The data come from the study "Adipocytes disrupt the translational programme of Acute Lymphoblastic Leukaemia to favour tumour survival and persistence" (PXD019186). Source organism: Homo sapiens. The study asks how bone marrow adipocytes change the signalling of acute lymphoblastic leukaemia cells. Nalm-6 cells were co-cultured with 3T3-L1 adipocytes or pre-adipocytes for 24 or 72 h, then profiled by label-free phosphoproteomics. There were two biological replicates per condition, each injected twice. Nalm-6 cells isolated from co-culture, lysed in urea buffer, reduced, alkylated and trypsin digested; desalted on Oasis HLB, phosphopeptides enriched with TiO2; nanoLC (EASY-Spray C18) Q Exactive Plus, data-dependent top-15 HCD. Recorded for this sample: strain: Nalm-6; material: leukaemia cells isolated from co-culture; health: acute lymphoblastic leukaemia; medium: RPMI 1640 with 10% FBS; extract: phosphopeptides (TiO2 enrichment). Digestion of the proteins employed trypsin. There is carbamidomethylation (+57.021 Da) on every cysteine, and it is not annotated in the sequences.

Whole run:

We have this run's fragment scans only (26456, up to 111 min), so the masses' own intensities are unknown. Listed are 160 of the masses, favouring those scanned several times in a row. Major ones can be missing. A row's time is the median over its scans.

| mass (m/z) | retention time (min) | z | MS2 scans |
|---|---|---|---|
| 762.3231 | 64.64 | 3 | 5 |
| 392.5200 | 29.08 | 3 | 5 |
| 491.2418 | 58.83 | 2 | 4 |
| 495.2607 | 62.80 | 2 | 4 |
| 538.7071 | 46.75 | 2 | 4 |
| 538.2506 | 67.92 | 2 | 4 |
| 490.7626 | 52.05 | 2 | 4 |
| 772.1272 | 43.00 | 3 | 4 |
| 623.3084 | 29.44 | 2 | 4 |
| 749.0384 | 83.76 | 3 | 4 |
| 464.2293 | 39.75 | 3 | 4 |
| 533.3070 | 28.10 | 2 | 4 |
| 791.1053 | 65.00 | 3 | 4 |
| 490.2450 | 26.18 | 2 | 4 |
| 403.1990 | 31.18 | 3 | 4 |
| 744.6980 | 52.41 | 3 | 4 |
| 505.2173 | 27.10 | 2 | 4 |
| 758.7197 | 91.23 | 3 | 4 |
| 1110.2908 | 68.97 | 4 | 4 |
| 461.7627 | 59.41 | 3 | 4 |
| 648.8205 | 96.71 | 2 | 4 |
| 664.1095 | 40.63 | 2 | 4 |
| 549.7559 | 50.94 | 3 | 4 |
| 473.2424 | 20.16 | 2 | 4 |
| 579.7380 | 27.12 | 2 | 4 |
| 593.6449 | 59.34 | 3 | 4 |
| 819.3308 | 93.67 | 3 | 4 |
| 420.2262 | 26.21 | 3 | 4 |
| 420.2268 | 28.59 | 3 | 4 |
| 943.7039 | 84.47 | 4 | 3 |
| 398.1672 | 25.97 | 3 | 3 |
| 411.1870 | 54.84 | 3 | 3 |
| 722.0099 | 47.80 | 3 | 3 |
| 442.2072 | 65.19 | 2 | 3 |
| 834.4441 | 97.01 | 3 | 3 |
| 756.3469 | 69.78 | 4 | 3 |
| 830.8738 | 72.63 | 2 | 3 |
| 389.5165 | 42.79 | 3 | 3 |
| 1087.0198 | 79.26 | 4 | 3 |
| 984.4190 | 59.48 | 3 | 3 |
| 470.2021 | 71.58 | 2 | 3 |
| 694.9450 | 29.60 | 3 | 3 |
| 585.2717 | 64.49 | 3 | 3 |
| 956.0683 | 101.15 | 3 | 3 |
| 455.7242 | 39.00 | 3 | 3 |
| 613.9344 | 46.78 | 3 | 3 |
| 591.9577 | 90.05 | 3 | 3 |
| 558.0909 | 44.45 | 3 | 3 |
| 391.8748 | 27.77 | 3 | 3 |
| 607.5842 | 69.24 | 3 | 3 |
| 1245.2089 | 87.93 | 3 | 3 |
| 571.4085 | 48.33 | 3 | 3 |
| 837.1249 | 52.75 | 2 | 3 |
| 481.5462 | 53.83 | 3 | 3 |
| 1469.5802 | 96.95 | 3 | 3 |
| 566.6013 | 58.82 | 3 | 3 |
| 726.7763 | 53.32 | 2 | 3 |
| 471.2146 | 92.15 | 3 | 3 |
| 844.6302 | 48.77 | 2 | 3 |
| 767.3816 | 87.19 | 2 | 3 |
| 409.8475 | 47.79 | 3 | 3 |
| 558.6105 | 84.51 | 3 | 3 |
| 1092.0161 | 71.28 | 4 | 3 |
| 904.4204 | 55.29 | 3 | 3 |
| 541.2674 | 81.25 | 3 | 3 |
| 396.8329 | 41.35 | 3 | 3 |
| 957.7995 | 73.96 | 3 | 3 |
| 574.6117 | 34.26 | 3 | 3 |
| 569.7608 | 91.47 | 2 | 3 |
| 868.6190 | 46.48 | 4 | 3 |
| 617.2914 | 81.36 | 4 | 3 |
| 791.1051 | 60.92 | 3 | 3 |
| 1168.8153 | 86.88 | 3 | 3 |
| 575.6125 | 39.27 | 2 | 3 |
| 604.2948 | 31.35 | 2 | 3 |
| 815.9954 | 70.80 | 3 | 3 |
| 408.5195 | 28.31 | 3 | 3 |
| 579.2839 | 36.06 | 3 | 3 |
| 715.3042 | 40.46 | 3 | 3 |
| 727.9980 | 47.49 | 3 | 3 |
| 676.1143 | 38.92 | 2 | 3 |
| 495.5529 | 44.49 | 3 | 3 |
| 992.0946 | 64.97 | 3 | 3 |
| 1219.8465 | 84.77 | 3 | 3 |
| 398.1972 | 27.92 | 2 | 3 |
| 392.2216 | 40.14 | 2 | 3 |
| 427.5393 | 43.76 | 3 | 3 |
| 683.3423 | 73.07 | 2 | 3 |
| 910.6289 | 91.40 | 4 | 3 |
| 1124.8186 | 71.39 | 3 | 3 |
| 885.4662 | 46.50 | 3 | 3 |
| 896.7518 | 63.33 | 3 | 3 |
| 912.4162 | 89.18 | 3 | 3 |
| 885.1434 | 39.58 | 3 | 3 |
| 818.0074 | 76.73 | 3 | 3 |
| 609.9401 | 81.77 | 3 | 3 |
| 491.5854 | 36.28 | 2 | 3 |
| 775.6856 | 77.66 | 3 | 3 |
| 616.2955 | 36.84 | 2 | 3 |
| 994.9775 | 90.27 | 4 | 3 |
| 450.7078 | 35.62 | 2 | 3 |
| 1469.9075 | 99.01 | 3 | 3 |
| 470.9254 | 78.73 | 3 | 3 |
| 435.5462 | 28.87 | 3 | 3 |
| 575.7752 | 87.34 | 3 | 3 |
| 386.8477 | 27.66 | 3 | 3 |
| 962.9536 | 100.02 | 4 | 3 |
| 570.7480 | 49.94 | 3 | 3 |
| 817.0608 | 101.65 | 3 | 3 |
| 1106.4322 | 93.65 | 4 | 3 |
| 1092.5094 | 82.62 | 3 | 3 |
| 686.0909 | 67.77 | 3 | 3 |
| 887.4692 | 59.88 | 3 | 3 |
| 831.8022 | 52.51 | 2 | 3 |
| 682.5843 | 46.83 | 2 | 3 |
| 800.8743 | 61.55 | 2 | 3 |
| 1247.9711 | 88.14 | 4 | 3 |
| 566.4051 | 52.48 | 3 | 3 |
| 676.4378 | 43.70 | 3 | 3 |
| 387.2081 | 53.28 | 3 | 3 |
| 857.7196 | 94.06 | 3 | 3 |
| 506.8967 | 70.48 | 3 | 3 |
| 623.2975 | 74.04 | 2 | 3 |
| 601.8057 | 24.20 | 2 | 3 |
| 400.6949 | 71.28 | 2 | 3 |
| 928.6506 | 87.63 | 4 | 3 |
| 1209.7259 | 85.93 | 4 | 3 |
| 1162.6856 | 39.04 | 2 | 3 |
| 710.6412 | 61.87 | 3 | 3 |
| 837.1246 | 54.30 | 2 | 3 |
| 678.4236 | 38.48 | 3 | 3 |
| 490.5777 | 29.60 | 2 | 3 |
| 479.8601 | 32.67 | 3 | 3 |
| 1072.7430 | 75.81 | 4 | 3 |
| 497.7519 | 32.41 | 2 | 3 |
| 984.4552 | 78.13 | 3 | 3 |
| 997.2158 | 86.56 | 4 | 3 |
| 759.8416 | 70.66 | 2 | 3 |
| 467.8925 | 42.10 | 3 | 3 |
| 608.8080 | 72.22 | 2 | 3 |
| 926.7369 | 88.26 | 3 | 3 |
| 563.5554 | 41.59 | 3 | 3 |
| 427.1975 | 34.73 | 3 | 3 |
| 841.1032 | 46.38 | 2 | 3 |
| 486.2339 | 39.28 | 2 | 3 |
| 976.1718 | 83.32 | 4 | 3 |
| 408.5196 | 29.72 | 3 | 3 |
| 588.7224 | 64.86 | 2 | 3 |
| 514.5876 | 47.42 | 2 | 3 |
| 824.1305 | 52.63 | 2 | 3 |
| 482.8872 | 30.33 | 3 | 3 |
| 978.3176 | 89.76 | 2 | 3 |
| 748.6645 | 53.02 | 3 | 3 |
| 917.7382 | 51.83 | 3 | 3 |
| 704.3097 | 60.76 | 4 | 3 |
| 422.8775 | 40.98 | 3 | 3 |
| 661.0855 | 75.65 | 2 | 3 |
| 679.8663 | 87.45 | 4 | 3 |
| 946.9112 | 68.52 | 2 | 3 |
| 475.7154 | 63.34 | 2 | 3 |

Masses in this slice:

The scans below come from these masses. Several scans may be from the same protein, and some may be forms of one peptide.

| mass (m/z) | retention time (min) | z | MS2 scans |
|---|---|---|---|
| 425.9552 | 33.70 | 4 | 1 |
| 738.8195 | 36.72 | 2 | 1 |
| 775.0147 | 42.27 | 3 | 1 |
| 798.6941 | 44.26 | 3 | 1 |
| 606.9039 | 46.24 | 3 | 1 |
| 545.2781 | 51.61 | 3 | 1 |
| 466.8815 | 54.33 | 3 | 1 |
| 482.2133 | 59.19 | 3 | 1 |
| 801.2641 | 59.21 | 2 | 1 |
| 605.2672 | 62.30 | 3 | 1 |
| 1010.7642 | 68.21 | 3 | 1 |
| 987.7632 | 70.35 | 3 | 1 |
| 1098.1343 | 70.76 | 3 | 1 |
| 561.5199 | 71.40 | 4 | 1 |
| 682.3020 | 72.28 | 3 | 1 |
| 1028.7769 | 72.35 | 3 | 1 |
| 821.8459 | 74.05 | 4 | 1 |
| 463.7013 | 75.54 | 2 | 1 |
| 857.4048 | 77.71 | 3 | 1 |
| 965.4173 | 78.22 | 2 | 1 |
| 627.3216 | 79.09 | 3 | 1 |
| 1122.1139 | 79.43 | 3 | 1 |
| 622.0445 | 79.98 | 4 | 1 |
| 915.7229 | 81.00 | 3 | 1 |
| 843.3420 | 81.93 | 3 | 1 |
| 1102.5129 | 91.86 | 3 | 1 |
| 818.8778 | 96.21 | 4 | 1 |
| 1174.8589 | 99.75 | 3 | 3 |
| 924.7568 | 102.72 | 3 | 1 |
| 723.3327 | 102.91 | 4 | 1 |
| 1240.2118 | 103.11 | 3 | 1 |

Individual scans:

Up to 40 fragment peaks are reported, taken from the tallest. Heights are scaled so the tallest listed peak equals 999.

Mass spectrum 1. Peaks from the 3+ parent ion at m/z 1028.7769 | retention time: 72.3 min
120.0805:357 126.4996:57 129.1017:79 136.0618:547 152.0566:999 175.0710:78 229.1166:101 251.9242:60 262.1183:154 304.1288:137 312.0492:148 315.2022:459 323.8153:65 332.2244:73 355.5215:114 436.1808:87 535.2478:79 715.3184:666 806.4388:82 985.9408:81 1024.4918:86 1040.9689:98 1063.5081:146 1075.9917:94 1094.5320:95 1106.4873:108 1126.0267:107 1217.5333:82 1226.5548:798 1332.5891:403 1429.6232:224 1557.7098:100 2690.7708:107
Ion assignments: y3 = 315.20 | y11 = 1106.49 | y13 = 1332.59 | y14 = 1429.62 | y14²⁺ = 715.32 | b2 = 175.07 | b4 = 436.18 | b5 = 535.25 | b10 = 1063.51 | y1-H2O = 129.10 | y12-H2O = 1217.53 | y22-H3PO4²⁺ = 1075.99 | y25-H3PO4²⁺ = 1226.55 | b3-H2O = 304.13 | b16-H3PO4 = 1557.71 | internal-FN = 262.12 | imm. F = 120.08
Ranking:
  SSFNVSDVARPEAAGS[Phospho]PPEEGGCTEGTPAK 0.90

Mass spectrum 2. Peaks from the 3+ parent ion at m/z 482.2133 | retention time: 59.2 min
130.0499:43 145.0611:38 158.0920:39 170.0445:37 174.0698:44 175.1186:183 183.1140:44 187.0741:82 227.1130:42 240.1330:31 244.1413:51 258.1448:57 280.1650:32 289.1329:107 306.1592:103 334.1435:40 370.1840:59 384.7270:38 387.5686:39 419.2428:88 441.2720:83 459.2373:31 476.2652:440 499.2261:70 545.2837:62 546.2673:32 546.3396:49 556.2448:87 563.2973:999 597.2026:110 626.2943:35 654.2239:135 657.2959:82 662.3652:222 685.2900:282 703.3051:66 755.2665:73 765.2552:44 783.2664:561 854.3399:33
Ion assignments: y1 = 175.12 | y2 = 306.16 | y3 = 419.24 | y4 = 476.27 | y5 = 563.30 | y6 = 662.37 | b2 = 244.14 | b5 = 597.20 | b6 = 654.22 | b7 = 783.27 | y1-NH3 = 158.09 | y2-NH3 = 289.13 | y4-NH3 = 459.24 | y5-H2O = 545.28 | y5-NH3 = 546.27 | b2-NH3 = 227.11 | b4-H3PO4 = 370.18 | b5-H3PO4 = 499.23 | b6-H3PO4 = 556.24 | b7-H3PO4 = 685.29 | b7-H2O = 765.26 | a7 = 755.27 | internal-SG = 145.06 | internal-SGL-H2O = 240.13 | internal-SGL = 258.14
Ranking:
  SRS[Phospho]GEGEVSGLMR 0.98

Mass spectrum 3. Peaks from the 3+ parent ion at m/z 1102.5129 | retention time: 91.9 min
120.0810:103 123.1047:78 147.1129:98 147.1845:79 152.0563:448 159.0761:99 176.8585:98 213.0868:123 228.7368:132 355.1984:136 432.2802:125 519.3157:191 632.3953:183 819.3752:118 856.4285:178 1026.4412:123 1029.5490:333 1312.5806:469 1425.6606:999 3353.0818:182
Ion assignments: y1 = 147.11 | y4 = 432.28 | y5 = 519.32 | y6 = 632.40 | b2 = 159.08 | b10 = 856.43 | b14 = 1312.58 | b15 = 1425.66 | b17²⁺ = 819.38 | y11-H3PO4 = 1029.55 | internal-PD = 213.09
Ranking:
  TGAGGDGLARPEDDLPDLENGQGS[Phospho]AAEISTIAK 0.90

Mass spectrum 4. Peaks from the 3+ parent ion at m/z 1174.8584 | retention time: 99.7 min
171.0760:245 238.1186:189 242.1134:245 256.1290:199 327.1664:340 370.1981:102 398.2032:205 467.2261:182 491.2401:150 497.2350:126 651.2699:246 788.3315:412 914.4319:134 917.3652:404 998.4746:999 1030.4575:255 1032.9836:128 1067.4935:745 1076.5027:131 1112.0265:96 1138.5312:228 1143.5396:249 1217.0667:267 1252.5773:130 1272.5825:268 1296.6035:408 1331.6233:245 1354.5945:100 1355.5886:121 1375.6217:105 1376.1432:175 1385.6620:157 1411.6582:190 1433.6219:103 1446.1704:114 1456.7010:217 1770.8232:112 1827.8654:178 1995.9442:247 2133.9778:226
Ion assignments: y4 = 491.24 | y5 = 651.27 | y6 = 788.33 | y7 = 917.37 | y8 = 1030.46 | y9 = 1143.54 | y10 = 1272.58 | y11 = 1385.66 | y12 = 1456.70 | y16 = 1770.82 | y17 = 1827.87 | y17²⁺ = 914.43 | y19 = 1995.94 | y19²⁺ = 998.47 | y27²⁺ = 1354.59 | y29²⁺ = 1433.62 | y20-H3PO4²⁺ = 1032.98 | y21-H3PO4²⁺ = 1076.50 | y22-H3PO4²⁺ = 1112.03 | b2-H2O = 171.08 | b3-H2O = 242.11 | b6-H2O = 497.24 | internal-APS-H2O = 238.12 | internal-APS = 256.13 | internal-APSA = 327.17 | internal-PSAAA = 398.20
Ranking:
  STAPSAAASASASAAASS[Phospho]PAGGGAEALELLEHCGVCR 0.90

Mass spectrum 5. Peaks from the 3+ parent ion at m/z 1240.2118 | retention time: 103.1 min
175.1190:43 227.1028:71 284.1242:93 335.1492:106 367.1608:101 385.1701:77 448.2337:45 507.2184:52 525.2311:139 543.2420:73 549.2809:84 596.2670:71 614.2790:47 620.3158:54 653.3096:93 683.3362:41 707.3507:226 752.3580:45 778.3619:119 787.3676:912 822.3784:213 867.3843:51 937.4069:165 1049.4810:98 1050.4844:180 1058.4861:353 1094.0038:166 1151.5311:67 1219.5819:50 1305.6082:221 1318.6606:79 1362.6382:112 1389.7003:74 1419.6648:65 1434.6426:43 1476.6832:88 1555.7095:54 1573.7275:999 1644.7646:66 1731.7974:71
Ion assignments: y1 = 175.12 | y2 = 335.15 | y3 = 448.23 | y4 = 549.28 | y5 = 620.32 | y6 = 707.35 | y7 = 822.38 | y8 = 937.41 | y9 = 1050.48 | y10 = 1151.53 | y12 = 1305.61 | y12²⁺ = 653.31 | y13 = 1362.64 | y14 = 1419.66 | y15 = 1476.68 | y16 = 1573.73 | y16²⁺ = 787.37 | y17 = 1644.76 | y18 = 1731.80 | y22²⁺ = 1058.49 | y23²⁺ = 1094.00 | y11-NH3²⁺ = 596.27 | y16-H2O = 1555.71 | y16-H2O²⁺ = 778.36 | y22-H2O²⁺ = 1049.48 | b8-H3PO4 = 683.34 | b15-H3PO4 = 1434.64 | internal-PE = 227.10 | internal-PEG = 284.12 | internal-PEGT = 385.17 | internal-PEGTSA = 543.24
Ranking:
  LAS[Phospho]PSGSTSS[Phospho]GLEVVAPEGTSAPGGGPGTLDDSATICR 0.25
  LAS[Phospho]PSGSTS[Phospho]SGLEVVAPEGTSAPGGGPGTLDDSATICR 0.20
  LASPS[Phospho]GSTSS[Phospho]GLEVVAPEGTSAPGGGPGTLDDSATICR 0.10
  LASPSGS[Phospho]TSS[Phospho]GLEVVAPEGTSAPGGGPGTLDDSATICR 0.05

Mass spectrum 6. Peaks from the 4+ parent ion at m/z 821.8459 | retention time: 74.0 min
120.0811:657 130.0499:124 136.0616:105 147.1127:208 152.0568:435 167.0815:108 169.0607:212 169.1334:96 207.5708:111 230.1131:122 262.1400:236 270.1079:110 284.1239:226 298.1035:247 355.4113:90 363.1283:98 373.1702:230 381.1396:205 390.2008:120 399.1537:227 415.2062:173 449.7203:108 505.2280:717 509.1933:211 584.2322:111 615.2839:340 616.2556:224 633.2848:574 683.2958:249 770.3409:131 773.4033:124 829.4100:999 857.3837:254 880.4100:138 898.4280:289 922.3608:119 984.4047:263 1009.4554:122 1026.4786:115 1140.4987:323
Ion assignments: y1 = 147.11 | y2 = 262.14 | y3 = 390.20 | y4 = 505.23 | y5 = 633.28 | y7 = 829.41 | y7²⁺ = 415.21 | y3-NH3 = 373.17 | y5-H2O = 615.28 | y5-NH3 = 616.26 | y8-H3PO4 = 898.43 | y8-H3PO4²⁺ = 449.72 | y9-H3PO4 = 1026.48 | b2-H2O = 169.06 | b3-H2O = 298.10 | b4-H2O = 399.15 | b6-H2O = 584.23 | b7-H2O = 683.30 | internal-TQ = 230.11 | internal-PAD = 284.12 | imm. F = 120.08
Ranking:
  EGETQGVAFEHESPADFQNSQS[Phospho]PVQDQDK 0.90

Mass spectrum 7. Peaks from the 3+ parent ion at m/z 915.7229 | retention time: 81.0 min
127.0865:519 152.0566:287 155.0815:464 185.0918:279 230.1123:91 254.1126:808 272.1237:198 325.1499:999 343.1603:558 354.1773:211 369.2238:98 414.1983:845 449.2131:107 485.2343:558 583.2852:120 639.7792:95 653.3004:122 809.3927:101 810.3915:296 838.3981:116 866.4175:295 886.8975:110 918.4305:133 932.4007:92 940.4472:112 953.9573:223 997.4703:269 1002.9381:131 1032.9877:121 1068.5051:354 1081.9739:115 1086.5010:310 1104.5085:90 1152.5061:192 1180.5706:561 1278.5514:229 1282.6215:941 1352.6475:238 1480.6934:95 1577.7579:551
Ion assignments: y13 = 1278.55 | y13²⁺ = 639.78 | b2 = 185.09 | b3 = 272.12 | b4 = 343.16 | b5 = 414.20 | b6 = 485.23 | y13-H3PO4 = 1180.57 | y23-H3PO4²⁺ = 1002.94 | y25-H3PO4²⁺ = 1081.97 | b3-H2O = 254.11 | b4-H2O = 325.15 | b11-H2O = 838.40 | internal-PG-CO = 127.09 | internal-PG = 155.08 | internal-ASA = 230.11
Ranking:
  [Acetyl]-AASAAAASAAAASAASGS[Phospho]PGPGEGS[Phospho]AGGEKR 0.40
  [Acetyl]-AASAAAASAAAASAAS[Phospho]GSPGPGEGS[Phospho]AGGEKR 0.10
  [Acetyl]-AASAAAASAAAAS[Phospho]AASGSPGPGEGS[Phospho]AGGEKR 0.05

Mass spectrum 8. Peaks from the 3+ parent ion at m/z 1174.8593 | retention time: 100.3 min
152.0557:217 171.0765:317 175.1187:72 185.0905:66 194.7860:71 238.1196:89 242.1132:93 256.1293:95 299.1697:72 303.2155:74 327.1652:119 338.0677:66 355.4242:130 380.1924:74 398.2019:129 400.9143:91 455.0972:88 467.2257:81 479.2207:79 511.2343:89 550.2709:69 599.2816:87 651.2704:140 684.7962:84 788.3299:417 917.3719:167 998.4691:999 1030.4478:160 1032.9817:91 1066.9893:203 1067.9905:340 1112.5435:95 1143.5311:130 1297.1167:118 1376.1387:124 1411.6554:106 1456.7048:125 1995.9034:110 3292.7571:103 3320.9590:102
The same precursor as scan 4. The peaks in common include that scan's y5, y6, y7, y8, y9, y12 and y19²⁺.
Ion assignments: y1 = 175.12 | y5 = 651.27 | y6 = 788.33 | y7 = 917.37 | y8 = 1030.45 | y9 = 1143.53 | y12 = 1456.70 | y19²⁺ = 998.47 | y20-H3PO4²⁺ = 1032.98 | b2-H2O = 171.08 | b3-H2O = 242.11 | internal-PS = 185.09 | internal-APS-H2O = 238.12 | internal-APS = 256.13 | internal-APSA = 327.17 | internal-LEH = 380.19 | internal-PSAAA = 398.20
Ranking:
  STAPSAAASASASAAASS[Phospho]PAGGGAEALELLEHCGVCR 0.75

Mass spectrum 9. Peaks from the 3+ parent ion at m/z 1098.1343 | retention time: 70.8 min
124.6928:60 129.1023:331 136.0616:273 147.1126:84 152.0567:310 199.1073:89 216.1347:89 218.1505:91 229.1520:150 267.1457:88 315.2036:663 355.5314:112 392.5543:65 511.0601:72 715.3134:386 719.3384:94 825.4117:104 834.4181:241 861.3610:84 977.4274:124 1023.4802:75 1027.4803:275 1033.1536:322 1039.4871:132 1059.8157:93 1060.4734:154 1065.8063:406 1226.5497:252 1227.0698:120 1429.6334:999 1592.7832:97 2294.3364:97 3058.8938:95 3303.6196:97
Ion assignments: y1 = 147.11 | y2 = 218.15 | y3 = 315.20 | y10 = 977.43 | y14 = 1429.63 | y14²⁺ = 715.31 | b2 = 216.13 | y1-H2O = 129.10 | y25-H3PO4²⁺ = 1226.55 | b2-NH3 = 199.11
Ranking:
  KSS[Phospho]FNVSDVARPEAAGS[Phospho]PPEEGGCTEGTPAK 0.35
  KSS[Phospho]FNVS[Phospho]DVARPEAAGSPPEEGGCTEGTPAK 0.15
  KSSFNVS[Phospho]DVARPEAAGS[Phospho]PPEEGGCTEGTPAK 0.05

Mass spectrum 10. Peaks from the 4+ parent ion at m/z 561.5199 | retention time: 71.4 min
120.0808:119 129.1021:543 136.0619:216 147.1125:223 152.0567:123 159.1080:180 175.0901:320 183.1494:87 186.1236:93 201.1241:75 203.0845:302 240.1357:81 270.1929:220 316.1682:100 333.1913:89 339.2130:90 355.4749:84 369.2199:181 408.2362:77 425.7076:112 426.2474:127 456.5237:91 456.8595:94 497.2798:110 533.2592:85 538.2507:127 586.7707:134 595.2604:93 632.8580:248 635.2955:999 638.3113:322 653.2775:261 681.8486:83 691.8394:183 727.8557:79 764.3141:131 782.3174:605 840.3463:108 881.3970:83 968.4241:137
Ion assignments: y1 = 147.11 | y4 = 538.25 | y5 = 653.28 | y6 = 782.32 | y7 = 881.40 | y8 = 968.42 | y11²⁺ = 638.31 | b2 = 270.19 | b5 = 595.26 | b10²⁺ = 533.26 | b13²⁺ = 681.85 | y1-H2O = 129.10 | y6-H2O = 764.31 | b3-H3PO4 = 339.21 | b4-H3PO4 = 426.25 | b5-H3PO4 = 497.28 | b13-H3PO4²⁺ = 632.86 | internal-GK = 186.12 | internal-LS = 201.12 | imm. F = 120.08
Ranking:
  RLS[Phospho]SASTGKPPLSVEDDFEK 0.75
  RLSS[Phospho]ASTGKPPLSVEDDFEK 0.20

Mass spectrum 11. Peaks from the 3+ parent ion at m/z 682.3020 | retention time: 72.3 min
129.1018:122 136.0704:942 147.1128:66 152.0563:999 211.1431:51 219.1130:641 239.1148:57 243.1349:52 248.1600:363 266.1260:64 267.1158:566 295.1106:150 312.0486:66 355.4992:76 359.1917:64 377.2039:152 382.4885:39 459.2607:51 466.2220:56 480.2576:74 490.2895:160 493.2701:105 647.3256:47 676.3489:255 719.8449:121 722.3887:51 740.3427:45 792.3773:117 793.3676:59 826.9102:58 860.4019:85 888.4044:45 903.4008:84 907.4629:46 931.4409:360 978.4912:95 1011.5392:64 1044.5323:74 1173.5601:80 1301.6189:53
Ion assignments: y1 = 147.11 | y2 = 248.16 | y3 = 377.20 | y4 = 490.29 | y6 = 676.35 | b2 = 295.11 | b7 = 903.40 | y1-H2O = 129.10 | y3-H2O = 359.19 | y8-H3PO4 = 860.40 | y9-H3PO4 = 931.44 | y9-H3PO4²⁺ = 466.22 | y11-H3PO4 = 1173.56 | y12-H3PO4 = 1301.62 | y13-H3PO4²⁺ = 719.84 | y15-H3PO4²⁺ = 826.91 | a2 = 267.12 | internal-TH = 239.11 | internal-EL = 243.13 | internal-HQ = 266.13 | internal-LTHQ = 480.26
Ranking:
  YMLTHQELAS[Phospho]DGEIETK 0.99

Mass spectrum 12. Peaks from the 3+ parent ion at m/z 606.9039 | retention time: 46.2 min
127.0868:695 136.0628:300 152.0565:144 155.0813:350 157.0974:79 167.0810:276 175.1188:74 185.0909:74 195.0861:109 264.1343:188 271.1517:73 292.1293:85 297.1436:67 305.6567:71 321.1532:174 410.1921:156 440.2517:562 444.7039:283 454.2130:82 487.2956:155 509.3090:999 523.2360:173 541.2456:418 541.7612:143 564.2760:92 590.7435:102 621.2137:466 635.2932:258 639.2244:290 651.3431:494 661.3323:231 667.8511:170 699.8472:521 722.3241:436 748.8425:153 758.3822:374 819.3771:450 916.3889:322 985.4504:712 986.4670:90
Ion assignments: y1 = 175.12 | y5 = 635.29 | y6 = 722.32 | y7 = 819.38 | y7²⁺ = 410.19 | y10²⁺ = 590.74 | b2 = 271.15 | b5 = 639.22 | y8-H3PO4²⁺ = 444.70 | y9-H3PO4 = 985.45 | y10-H3PO4²⁺ = 541.76 | b4-H3PO4 = 454.21 | b5-H3PO4 = 541.25 | b5-H2O = 621.21
Ranking:
  RNS[Phospho]NSPPS[Phospho]PSSMNQR 0.90
  RNSNS[Phospho]PPS[Phospho]PSSMNQR 0.05

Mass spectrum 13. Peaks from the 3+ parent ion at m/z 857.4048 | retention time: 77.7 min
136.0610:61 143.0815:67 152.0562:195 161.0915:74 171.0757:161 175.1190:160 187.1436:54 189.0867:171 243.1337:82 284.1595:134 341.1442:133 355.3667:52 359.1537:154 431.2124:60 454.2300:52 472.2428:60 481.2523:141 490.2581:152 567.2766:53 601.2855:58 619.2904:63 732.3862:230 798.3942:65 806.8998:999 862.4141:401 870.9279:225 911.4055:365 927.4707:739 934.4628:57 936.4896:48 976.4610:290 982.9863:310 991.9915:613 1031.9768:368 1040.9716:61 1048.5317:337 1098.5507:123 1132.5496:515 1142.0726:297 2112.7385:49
Ion assignments: y1 = 175.12 | y8 = 934.46 | y10 = 1132.55 | b2 = 189.09 | b5 = 490.26 | b6 = 619.29 | b7 = 732.39 | b16²⁺ = 862.41 | b18²⁺ = 976.46 | b19²⁺ = 1040.97 | y15-H3PO4²⁺ = 806.90 | y19-H3PO4²⁺ = 1048.53 | b2-H2O = 171.08 | b4-H2O = 359.15 | b5-H2O = 472.24 | b6-H2O = 601.29 | b17-H3PO4²⁺ = 870.93 | b17-NH3²⁺ = 911.41 | b18-H3PO4²⁺ = 927.47 | b19-H3PO4²⁺ = 991.99 | b19-H2O²⁺ = 1031.98 | a2 = 161.09 | internal-LE = 243.13 | internal-STLE = 431.21
Ranking:
  STSTLEIQPSRAS[Phospho]PTSDIESVER 0.75
  STSTLEIQPS[Phospho]RASPTSDIESVER 0.25

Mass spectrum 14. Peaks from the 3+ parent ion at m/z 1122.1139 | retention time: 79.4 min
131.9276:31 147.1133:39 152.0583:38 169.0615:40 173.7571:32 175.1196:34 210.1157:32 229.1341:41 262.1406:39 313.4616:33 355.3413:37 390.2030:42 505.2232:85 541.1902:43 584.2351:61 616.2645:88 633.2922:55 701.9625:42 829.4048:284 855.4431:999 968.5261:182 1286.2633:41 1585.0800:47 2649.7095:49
Ion assignments: y1 = 147.11 | y2 = 262.14 | y3 = 390.20 | y4 = 505.22 | y5 = 633.29 | y7 = 829.40 | y5-NH3 = 616.26 | b2-H2O = 169.06 | b6-H2O = 584.24
Ranking:
  EGETQGVAFEHES[Phospho]PADFQNSQS[Phospho]PVQDQDK 0.30
  EGET[Phospho]QGVAFEHESPADFQNSQS[Phospho]PVQDQDK 0.05
  EGETQGVAFEHESPADFQNS[Phospho]QS[Phospho]PVQDQDK 0.05
  EGETQGVAFEHES[Phospho]PADFQNS[Phospho]QSPVQDQDK 0.05

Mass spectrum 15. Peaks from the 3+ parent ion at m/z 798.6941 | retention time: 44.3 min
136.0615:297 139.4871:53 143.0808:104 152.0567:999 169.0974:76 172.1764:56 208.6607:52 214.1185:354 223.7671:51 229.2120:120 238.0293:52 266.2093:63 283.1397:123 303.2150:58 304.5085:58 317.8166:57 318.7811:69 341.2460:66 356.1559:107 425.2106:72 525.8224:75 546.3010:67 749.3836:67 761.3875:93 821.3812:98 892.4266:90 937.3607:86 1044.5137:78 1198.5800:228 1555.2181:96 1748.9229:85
Ion assignments: y2 = 303.22 | y5 = 546.30 | y8 = 761.39 | y11 = 1044.51 | y13 = 1198.58 | b2 = 143.08 | b3 = 214.12 | b6-H2O = 425.21
Ranking:
  AAAASAAAASAASGS[Phospho]PGPGEGSAGGEKR 0.55
  AAAASAAAASAAS[Phospho]GSPGPGEGSAGGEKR 0.15
  AAAASAAAAS[Phospho]AASGSPGPGEGSAGGEKR 0.10
  AAAAS[Phospho]AAAASAASGSPGPGEGSAGGEKR 0.05

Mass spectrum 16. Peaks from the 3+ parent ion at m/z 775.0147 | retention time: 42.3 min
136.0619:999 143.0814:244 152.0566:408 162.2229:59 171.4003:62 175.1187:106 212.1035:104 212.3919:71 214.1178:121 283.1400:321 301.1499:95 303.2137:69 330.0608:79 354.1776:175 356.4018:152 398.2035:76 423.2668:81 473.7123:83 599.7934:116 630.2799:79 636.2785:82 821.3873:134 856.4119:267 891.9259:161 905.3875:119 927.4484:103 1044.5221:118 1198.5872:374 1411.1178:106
Ion assignments: y1 = 175.12 | y2 = 303.21 | y13 = 1198.59 | y13²⁺ = 599.79 | y20²⁺ = 905.39 | b2 = 143.08 | b3 = 214.12 | b4 = 301.15 | y21-H3PO4²⁺ = 891.93 | b4-H2O = 283.14 | b5-H2O = 354.18 | internal-GPG = 212.10
Ranking:
  AAASAAAASAASGS[Phospho]PGPGEGSAGGEKR 0.50
  AAASAAAAS[Phospho]AASGSPGPGEGSAGGEKR 0.20
  AAASAAAASAAS[Phospho]GSPGPGEGSAGGEKR 0.15

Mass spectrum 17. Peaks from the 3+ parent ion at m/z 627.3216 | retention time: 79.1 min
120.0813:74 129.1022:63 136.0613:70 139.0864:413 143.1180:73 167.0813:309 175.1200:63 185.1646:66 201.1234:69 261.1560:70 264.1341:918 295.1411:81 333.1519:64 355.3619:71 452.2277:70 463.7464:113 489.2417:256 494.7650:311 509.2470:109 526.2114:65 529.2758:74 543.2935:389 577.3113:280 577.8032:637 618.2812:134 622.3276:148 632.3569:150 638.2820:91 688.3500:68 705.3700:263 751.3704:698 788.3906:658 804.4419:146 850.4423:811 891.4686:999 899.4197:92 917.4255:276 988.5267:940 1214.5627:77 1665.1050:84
Ion assignments: y2 = 261.16 | y4 = 489.24 | y5 = 618.28 | y7 = 788.39 | y8 = 917.43 | b2 = 201.12 | b4 = 452.23 | b5 = 509.25 | b6 = 622.33 | b7 = 751.37 | b8 = 850.44 | y1-H2O = 129.10 | y8-H2O = 899.42
Ranking:
  LSHNGIEVIEGLENNNK 0.99

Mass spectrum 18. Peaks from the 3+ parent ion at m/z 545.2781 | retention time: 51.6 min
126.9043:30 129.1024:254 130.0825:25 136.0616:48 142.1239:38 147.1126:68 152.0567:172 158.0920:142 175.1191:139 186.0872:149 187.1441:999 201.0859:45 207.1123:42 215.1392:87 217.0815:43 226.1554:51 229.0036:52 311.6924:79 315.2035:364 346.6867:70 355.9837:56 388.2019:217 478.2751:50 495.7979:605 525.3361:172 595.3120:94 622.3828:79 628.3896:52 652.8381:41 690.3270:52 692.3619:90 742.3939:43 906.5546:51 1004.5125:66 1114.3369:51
Ion assignments: no ion series assigned
Ranking: no peptide assigned

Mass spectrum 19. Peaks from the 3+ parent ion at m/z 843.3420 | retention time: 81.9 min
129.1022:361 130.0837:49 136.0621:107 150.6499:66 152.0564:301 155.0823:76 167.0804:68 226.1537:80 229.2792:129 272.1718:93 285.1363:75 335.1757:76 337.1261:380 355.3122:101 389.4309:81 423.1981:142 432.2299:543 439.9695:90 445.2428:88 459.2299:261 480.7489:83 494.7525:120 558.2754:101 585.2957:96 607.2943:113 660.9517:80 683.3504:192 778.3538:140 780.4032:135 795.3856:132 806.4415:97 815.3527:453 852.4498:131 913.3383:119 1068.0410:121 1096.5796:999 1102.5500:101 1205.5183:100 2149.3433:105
Ion assignments: y3 = 335.18 | y4 = 432.23 | y8 = 913.34 | b4 = 423.20 | b6 = 683.35 | b7 = 780.40 | b8²⁺ = 459.23 | b9²⁺ = 494.75 | y1-H2O = 129.10 | y1-NH3 = 130.08 | y6-H3PO4 = 558.28 | y8-H3PO4 = 815.35
Ranking:
  DGLHFLPHASSSAQS[Phospho]PCGS[Phospho]PGMK 0.75

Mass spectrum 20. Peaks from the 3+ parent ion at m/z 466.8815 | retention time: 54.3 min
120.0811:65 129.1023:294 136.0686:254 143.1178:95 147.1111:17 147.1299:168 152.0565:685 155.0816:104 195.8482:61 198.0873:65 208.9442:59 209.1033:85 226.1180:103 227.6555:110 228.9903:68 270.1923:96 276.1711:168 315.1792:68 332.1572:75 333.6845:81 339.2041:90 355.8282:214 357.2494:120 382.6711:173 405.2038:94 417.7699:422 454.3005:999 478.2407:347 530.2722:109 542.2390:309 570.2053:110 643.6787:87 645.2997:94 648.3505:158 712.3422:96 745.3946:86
Ion assignments: y1 = 147.11 | y3 = 357.25 | y4 = 454.30 | y4²⁺ = 227.66 | b2 = 276.17 | y1-H2O = 129.10 | b6-H3PO4 = 530.27 | b7-H3PO4 = 645.30 | imm. F = 120.08
Ranking:
  KFS[Phospho]AGGDSDPPLK 0.80
  KFSAGGDS[Phospho]DPPLK 0.20

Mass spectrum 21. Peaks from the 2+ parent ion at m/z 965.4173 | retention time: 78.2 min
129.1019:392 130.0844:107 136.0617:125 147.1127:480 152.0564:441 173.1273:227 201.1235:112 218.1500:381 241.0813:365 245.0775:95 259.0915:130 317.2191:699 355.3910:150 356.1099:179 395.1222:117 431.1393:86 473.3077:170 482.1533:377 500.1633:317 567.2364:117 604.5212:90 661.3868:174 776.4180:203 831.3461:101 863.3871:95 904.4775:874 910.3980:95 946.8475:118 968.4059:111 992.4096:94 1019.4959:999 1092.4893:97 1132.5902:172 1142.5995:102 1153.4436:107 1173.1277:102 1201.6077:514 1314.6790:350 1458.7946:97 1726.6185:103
Ion assignments: y1 = 147.11 | y2 = 218.15 | y3 = 317.22 | y5 = 473.31 | y7 = 661.39 | y8 = 776.42 | y10 = 904.48 | y11 = 1019.50 | y12 = 1132.59 | b2 = 259.09 | b4 = 431.14 | y1-H2O = 129.10 | y1-NH3 = 130.08 | y2-NH3 = 201.12 | y13-H3PO4 = 1201.61 | y14-H3PO4 = 1314.68 | b2-H2O = 241.08 | b3-H2O = 356.11 | b5-H2O = 500.16 | internal-ED = 245.08
Ranking:
  EEDGSLS[Phospho]LDGADSTGVVAK 0.99

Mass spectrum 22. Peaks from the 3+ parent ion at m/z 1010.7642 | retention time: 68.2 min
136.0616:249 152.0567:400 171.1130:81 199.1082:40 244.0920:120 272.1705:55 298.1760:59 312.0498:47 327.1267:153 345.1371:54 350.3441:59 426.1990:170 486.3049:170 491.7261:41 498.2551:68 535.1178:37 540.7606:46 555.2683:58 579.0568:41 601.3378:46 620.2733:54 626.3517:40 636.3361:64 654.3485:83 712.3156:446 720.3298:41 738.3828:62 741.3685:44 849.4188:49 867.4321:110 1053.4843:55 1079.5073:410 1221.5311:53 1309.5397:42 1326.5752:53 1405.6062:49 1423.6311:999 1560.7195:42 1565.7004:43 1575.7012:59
Ion assignments: y2 = 272.17 | y4 = 486.30 | y5 = 601.34 | y6 = 738.38 | y7 = 867.43 | y8²⁺ = 491.73 | y9 = 1079.51 | y10²⁺ = 620.27 | y11 = 1326.58 | y12 = 1423.63 | y12²⁺ = 712.32 | y14 = 1565.70 | b2 = 199.11 | b3 = 298.18 | b5 = 498.26 | b6 = 555.27 | b7 = 654.35 | b8 = 741.37 | y7-H2O = 849.42 | y10-H2O = 1221.53 | y11-NH3 = 1309.54 | y12-H2O = 1405.61 | b7-H2O = 636.34 | b11-H3PO4 = 1053.48 | a2 = 171.11 | a7 = 626.35 | internal-EN = 244.09
Ranking:
  TPVEAGVSQS[Phospho]DAENAAPSCPDEHDTLPR 0.70
  TPVEAGVS[Phospho]QSDAENAAPSCPDEHDTLPR 0.25

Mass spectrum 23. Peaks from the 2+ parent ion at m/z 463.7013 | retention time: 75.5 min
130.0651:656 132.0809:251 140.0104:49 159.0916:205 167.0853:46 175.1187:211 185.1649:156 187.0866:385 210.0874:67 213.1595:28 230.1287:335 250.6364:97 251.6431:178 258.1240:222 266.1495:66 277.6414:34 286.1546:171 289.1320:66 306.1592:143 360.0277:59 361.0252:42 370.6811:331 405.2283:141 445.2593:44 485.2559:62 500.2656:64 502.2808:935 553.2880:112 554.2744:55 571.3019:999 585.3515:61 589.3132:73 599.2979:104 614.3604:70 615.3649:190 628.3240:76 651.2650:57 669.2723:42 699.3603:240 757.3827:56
Ion assignments: y1 = 175.12 | y2 = 306.16 | y3 = 405.23 | y4 = 502.28 | y4²⁺ = 251.64 | y5 = 669.27 | b2 = 258.12 | y2-NH3 = 289.13 | y4-NH3 = 485.26 | y5-H3PO4 = 571.30 | y5-H2O = 651.27 | y5-H3PO4²⁺ = 286.15 | y6-H3PO4 = 757.38 | a2 = 230.13 | imm. W = 159.09
Ranking:
  AWS[Phospho]PVMR 0.99

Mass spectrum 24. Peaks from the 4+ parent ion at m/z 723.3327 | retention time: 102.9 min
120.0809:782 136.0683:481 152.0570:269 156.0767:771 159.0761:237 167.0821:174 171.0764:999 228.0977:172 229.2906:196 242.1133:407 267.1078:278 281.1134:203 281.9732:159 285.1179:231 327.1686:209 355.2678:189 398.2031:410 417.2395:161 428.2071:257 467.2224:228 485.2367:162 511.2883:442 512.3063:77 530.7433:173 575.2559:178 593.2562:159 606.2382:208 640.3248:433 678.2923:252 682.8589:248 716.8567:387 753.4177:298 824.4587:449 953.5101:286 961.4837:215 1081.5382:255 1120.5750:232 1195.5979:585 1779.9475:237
Against scan 4, the neutral mass is about 632.25 Da lighter. Shifted by that mass: scan 4's y6 to 156.08 (y1 here), y7 to 285.12 (y2 here), y8 to 398.20 (y3 here), y9 to 511.29 (y4 here), y10 to 640.32 (y5 here).
Ion assignments: y1 = 156.08 | y2 = 285.12 | y3 = 398.20 | y4 = 511.29 | y5 = 640.32 | y6 = 753.42 | y7 = 824.46 | y8 = 953.51 | y10 = 1081.54 | y12 = 1195.60 | y2-H2O = 267.11 | y11-H2O = 1120.58 | y15-H3PO4²⁺ = 716.86 | b2-H2O = 171.08 | b3-H2O = 242.11 | internal-SA = 159.08 | internal-APSA = 327.17 | internal-PSAAAS = 485.24
Ranking:
  STAPSAAASASASAAASS[Phospho]PAGGGAEALELLEH 0.55
  S[Phospho]TAPSAAASASASAAASSPAGGGAEALELLEH 0.15
  ST[Phospho]APSAAASASASAAASSPAGGGAEALELLEH 0.05

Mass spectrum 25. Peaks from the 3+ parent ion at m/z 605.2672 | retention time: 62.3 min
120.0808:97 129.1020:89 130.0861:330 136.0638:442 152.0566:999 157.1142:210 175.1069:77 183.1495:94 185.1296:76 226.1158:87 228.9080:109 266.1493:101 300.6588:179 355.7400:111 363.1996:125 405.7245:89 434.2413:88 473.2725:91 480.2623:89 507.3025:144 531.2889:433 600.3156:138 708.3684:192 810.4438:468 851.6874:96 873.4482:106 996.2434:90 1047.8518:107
Ion assignments: y3 = 363.20 | y4 = 434.24 | y5 = 531.29 | y5²⁺ = 266.15 | y6-H3PO4 = 600.32 | y6-H3PO4²⁺ = 300.66 | y8-H3PO4 = 810.44 | y8-H3PO4²⁺ = 405.72 | a2 = 175.11
Ranking:
  TTS[Phospho]QAHSLPLS[Phospho]PASTR 0.25
  T[Phospho]TSQAHSLPLS[Phospho]PASTR 0.25
  TT[Phospho]SQAHSLPLS[Phospho]PASTR 0.25
  TTSQAHS[Phospho]LPLS[Phospho]PASTR 0.20

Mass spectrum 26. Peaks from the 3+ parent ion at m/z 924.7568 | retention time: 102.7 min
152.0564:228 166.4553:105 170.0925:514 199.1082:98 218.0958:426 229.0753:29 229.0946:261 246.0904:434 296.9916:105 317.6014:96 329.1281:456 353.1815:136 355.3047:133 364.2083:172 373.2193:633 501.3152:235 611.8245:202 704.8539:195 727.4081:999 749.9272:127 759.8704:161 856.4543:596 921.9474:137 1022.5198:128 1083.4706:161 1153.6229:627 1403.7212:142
Ion assignments: y3 = 373.22 | y4 = 501.32 | y6 = 727.41 | y6²⁺ = 364.21 | y7 = 856.45 | y10 = 1153.62 | y13²⁺ = 759.87 | b2 = 246.09 | y11-H3PO4²⁺ = 611.82 | b3-H2O = 329.13 | a2 = 218.10 | internal-PT = 199.11
Ranking:
  NMTVEQLLTGS[Phospho]PTS[Phospho]PTVEPEKPTR 0.65
  NMT[Phospho]VEQLLTGSPTS[Phospho]PTVEPEKPTR 0.15
  NMTVEQLLT[Phospho]GSPTS[Phospho]PTVEPEKPTR 0.10

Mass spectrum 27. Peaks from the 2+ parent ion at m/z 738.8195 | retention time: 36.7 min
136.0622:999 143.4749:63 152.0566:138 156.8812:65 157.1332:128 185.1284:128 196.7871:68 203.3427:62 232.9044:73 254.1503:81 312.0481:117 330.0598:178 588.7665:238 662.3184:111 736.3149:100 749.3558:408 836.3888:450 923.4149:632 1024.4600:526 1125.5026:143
Ion assignments: y6 = 662.32 | y7 = 749.36 | y8 = 836.39 | y9 = 923.41 | y10 = 1024.46 | y11 = 1125.50 | b2 = 185.13 | b3-H3PO4 = 254.15 | a2 = 157.13
Ranking:
  ALS[Phospho]TTSSSTTNGNR 0.98

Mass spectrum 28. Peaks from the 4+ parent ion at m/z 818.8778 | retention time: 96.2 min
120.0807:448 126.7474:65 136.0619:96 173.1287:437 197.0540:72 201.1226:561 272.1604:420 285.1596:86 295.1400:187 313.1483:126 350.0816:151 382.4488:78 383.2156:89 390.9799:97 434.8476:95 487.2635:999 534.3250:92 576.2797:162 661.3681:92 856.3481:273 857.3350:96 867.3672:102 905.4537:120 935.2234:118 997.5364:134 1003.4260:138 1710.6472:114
Ion assignments: y5 = 487.26 | y8 = 856.35 | y9 = 1003.43 | b2 = 201.12 | b3 = 272.16 | y9-H3PO4 = 905.45 | a2 = 173.13 | internal-TPGG = 313.15 | imm. F = 120.08
Ranking:
  TVAISDAAQLPHDYCTTPGGTLFSTT[Phospho]PGGTR 0.30
  TVAISDAAQLPHDYCTTPGGTLFS[Phospho]TTPGGTR 0.20
  TVAISDAAQLPHDYCTTPGGTLFST[Phospho]TPGGTR 0.05

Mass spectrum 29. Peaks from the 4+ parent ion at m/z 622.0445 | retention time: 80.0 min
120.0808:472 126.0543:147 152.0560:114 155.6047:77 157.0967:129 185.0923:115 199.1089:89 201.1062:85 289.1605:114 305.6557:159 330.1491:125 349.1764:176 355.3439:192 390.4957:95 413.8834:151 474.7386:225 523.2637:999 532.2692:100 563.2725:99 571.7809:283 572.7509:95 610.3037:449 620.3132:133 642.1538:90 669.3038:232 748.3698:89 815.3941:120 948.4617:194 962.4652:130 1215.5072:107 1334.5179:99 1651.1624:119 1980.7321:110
Ion assignments: y2 = 289.16 | y5 = 610.30 | y5²⁺ = 305.66 | y6²⁺ = 349.18 | y12²⁺ = 669.30 | b8 = 815.39 | b9 = 962.47 | y9-H3PO4 = 948.46 | y9-H3PO4²⁺ = 474.74 | y10-H3PO4²⁺ = 523.26 | y11-H3PO4²⁺ = 571.78 | y12-H3PO4²⁺ = 620.31 | internal-SP-CO = 157.10 | internal-SP = 185.09 | internal-TP = 199.11 | internal-PMT = 330.15 | imm. F = 120.08
Ranking:
  IPMTPTSSFVSPPPPT[Phospho]ASPHSNR 0.55
  IPMTPTSSFVSPPPPTAS[Phospho]PHSNR 0.35

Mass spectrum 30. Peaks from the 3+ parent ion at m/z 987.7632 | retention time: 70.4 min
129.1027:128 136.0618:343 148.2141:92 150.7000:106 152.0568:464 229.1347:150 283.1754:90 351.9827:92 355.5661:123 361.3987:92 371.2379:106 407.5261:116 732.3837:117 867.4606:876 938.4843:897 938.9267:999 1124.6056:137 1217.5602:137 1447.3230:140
Ion assignments: y8 = 867.46 | y9 = 938.48 | y11 = 1124.61 | b3 = 371.24 | y1-H2O = 129.10
Ranking:
  LTRYS[Phospho]QGDDDGSSSSGGSSVAGSQSTLFK 0.10
  LTRYSQGDDDGS[Phospho]SSSGGSSVAGSQSTLFK 0.10
  LTRYSQGDDDGSSSS[Phospho]GGSSVAGSQSTLFK 0.10
  LTRYSQGDDDGSSS[Phospho]SGGSSVAGSQSTLFK 0.10

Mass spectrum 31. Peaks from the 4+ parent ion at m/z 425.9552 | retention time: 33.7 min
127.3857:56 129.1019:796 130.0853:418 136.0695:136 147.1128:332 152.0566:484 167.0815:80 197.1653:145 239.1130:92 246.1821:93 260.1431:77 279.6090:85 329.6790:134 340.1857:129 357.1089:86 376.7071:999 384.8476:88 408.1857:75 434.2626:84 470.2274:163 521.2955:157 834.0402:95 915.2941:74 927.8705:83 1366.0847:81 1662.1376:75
Ion assignments: y1 = 147.11 | y2 = 246.18 | y4 = 434.26 | y5 = 521.30 | y6²⁺ = 329.68 | y1-H2O = 129.10 | y1-NH3 = 130.09 | b3-NH3 = 340.19
Ranking:
  KIDTHPS[Phospho]PSHSSTVK 0.70
  KIDTHPSPS[Phospho]HSSTVK 0.15
  KIDT[Phospho]HPSPSHSSTVK 0.05

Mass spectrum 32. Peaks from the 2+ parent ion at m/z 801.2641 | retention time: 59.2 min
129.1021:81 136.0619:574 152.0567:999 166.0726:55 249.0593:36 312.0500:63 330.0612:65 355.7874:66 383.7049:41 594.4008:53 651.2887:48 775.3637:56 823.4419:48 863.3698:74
Ion assignments: y5 = 651.29 | y7 = 863.37
Ranking:
  IMS[Phospho]CS[Phospho]PDTQCSR 0.60

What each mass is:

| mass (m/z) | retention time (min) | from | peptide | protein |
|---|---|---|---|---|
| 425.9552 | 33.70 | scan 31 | KIDTHPS[Phospho]PSHSSTVK (site uncertain) | THOC2 |
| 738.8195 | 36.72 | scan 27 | ALS[Phospho]TTSSSTTNGNR | CCM2 |
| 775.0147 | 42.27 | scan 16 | AAASAAAASAASGS[Phospho]PGPGEGSAGGEKR (site uncertain) | TRIM28 |
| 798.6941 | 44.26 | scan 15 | AAAASAAAASAASGS[Phospho]PGPGEGSAGGEKR (site uncertain) | TRIM28 |
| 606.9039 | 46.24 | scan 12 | RNS[Phospho]NSPPS[Phospho]PSSMNQR (site uncertain) | IRF2BP2 |
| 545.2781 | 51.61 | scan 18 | unassigned | - |
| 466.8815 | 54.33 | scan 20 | KFS[Phospho]AGGDSDPPLK (site uncertain) | ZC3H11A |
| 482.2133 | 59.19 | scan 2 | SRS[Phospho]GEGEVSGLMR | TRIM28 |
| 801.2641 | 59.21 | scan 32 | IMS[Phospho]CS[Phospho]PDTQCSR (uncertain) | UBE2O, if the peptide is right |
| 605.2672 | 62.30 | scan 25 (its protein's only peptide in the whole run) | TTS[Phospho]QAHSLPLS[Phospho]PASTR (site uncertain) | NFKB1 (rests on one peptide) |
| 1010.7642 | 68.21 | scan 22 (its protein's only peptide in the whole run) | TPVEAGVSQS[Phospho]DAENAAPSCPDEHDTLPR (site uncertain) | ZNF335 (rests on one peptide) |
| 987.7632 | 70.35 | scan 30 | LTRYS[Phospho]QGDDDGSSSSGGSSVAGSQSTLFK (only a guess) | SUN2, if the peptide is right |
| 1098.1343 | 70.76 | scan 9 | KSS[Phospho]FNVSDVARPEAAGS[Phospho]PPEEGGCTEGTPAK (only a guess) | ARHGAP45, if the peptide is right |
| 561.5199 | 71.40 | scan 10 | RLS[Phospho]SASTGKPPLSVEDDFEK (site uncertain) | ZC3H11A (or a close relative) |
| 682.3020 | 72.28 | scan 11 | YMLTHQELAS[Phospho]DGEIETK | KIF23 |
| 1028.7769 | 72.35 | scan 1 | SSFNVSDVARPEAAGS[Phospho]PPEEGGCTEGTPAK | ARHGAP45 |
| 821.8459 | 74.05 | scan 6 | EGETQGVAFEHESPADFQNSQS[Phospho]PVQDQDK | RBM6 |
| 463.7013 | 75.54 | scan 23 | AWS[Phospho]PVMR | ARHGAP45 |
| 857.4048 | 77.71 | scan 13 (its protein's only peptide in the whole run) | STSTLEIQPSRAS[Phospho]PTSDIESVER (site uncertain) | DCAF5 (rests on one peptide) |
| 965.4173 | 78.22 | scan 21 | EEDGSLS[Phospho]LDGADSTGVVAK | TRIM28 |
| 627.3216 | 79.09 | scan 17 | LSHNGIEVIEGLENNNK | PPP1R7 |
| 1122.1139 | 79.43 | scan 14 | EGETQGVAFEHES[Phospho]PADFQNSQS[Phospho]PVQDQDK (only a guess) | RBM6, if the peptide is right |
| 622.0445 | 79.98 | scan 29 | IPMTPTSSFVSPPPPT[Phospho]ASPHSNR (site uncertain) | IRF2BP2 |
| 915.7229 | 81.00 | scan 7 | [Acetyl]-AASAAAASAAAASAASGS[Phospho]PGPGEGS[Phospho]AGGEKR (only a guess) | TRIM28, if the peptide is right |
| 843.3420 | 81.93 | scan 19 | DGLHFLPHASSSAQS[Phospho]PCGS[Phospho]PGMK (uncertain) | CCDC88A, if the peptide is right |
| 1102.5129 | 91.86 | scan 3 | TGAGGDGLARPEDDLPDLENGQGS[Phospho]AAEISTIAK | ELFN2 |
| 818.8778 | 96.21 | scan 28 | TVAISDAAQLPHDYCTTPGGTLFSTT[Phospho]PGGTR (only a guess) | EIF4EBP2, if the peptide is right |
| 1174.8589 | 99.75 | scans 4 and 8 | STAPSAAASASASAAASS[Phospho]PAGGGAEALELLEHCGVCR | TRIM28 |
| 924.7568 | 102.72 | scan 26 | NMTVEQLLTGS[Phospho]PTS[Phospho]PTVEPEKPTR (site uncertain) | UBE2O |
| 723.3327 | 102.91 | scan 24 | STAPSAAASASASAAASS[Phospho]PAGGGAEALELLEH (uncertain) | TRIM28, if the peptide is right |
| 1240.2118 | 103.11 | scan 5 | LAS[Phospho]PSGSTSS[Phospho]GLEVVAPEGTSAPGGGPGTLDDSATICR (only a guess) | TRIM28, if the peptide is right |

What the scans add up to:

- Scans 1 and 23: 2 peptides of Rho GTPase-activating protein 45 (ARHGAP45, Q92619). These scans cover residues 567-573 and 577-606 of its 1136 residues. Scan 9 may belong here too.
- Scans 2, 4, 15, 16 and 21: 5 peptides of Transcription intermediary factor 1-beta (TRIM28, Q13263). These scans cover residues 5-69, 471-483 and 677-695 of its 835 residues. Scans 5, 7, 8 and 24 may belong here too.
- Scans 10 and 20: 2 peptides of Zinc finger CCCH domain-containing protein 11A (ZC3H11A, O75152). These scans cover residues 288-300 and 756-775 of its 810 residues. 1 of the peptides could also come from a close relative.
- Scans 12 and 29: 2 peptides of Interferon regulatory factor 2-binding protein 2 (IRF2BP2, Q7Z5L9). These scans cover residues 389-411 and 453-467 of its 587 residues.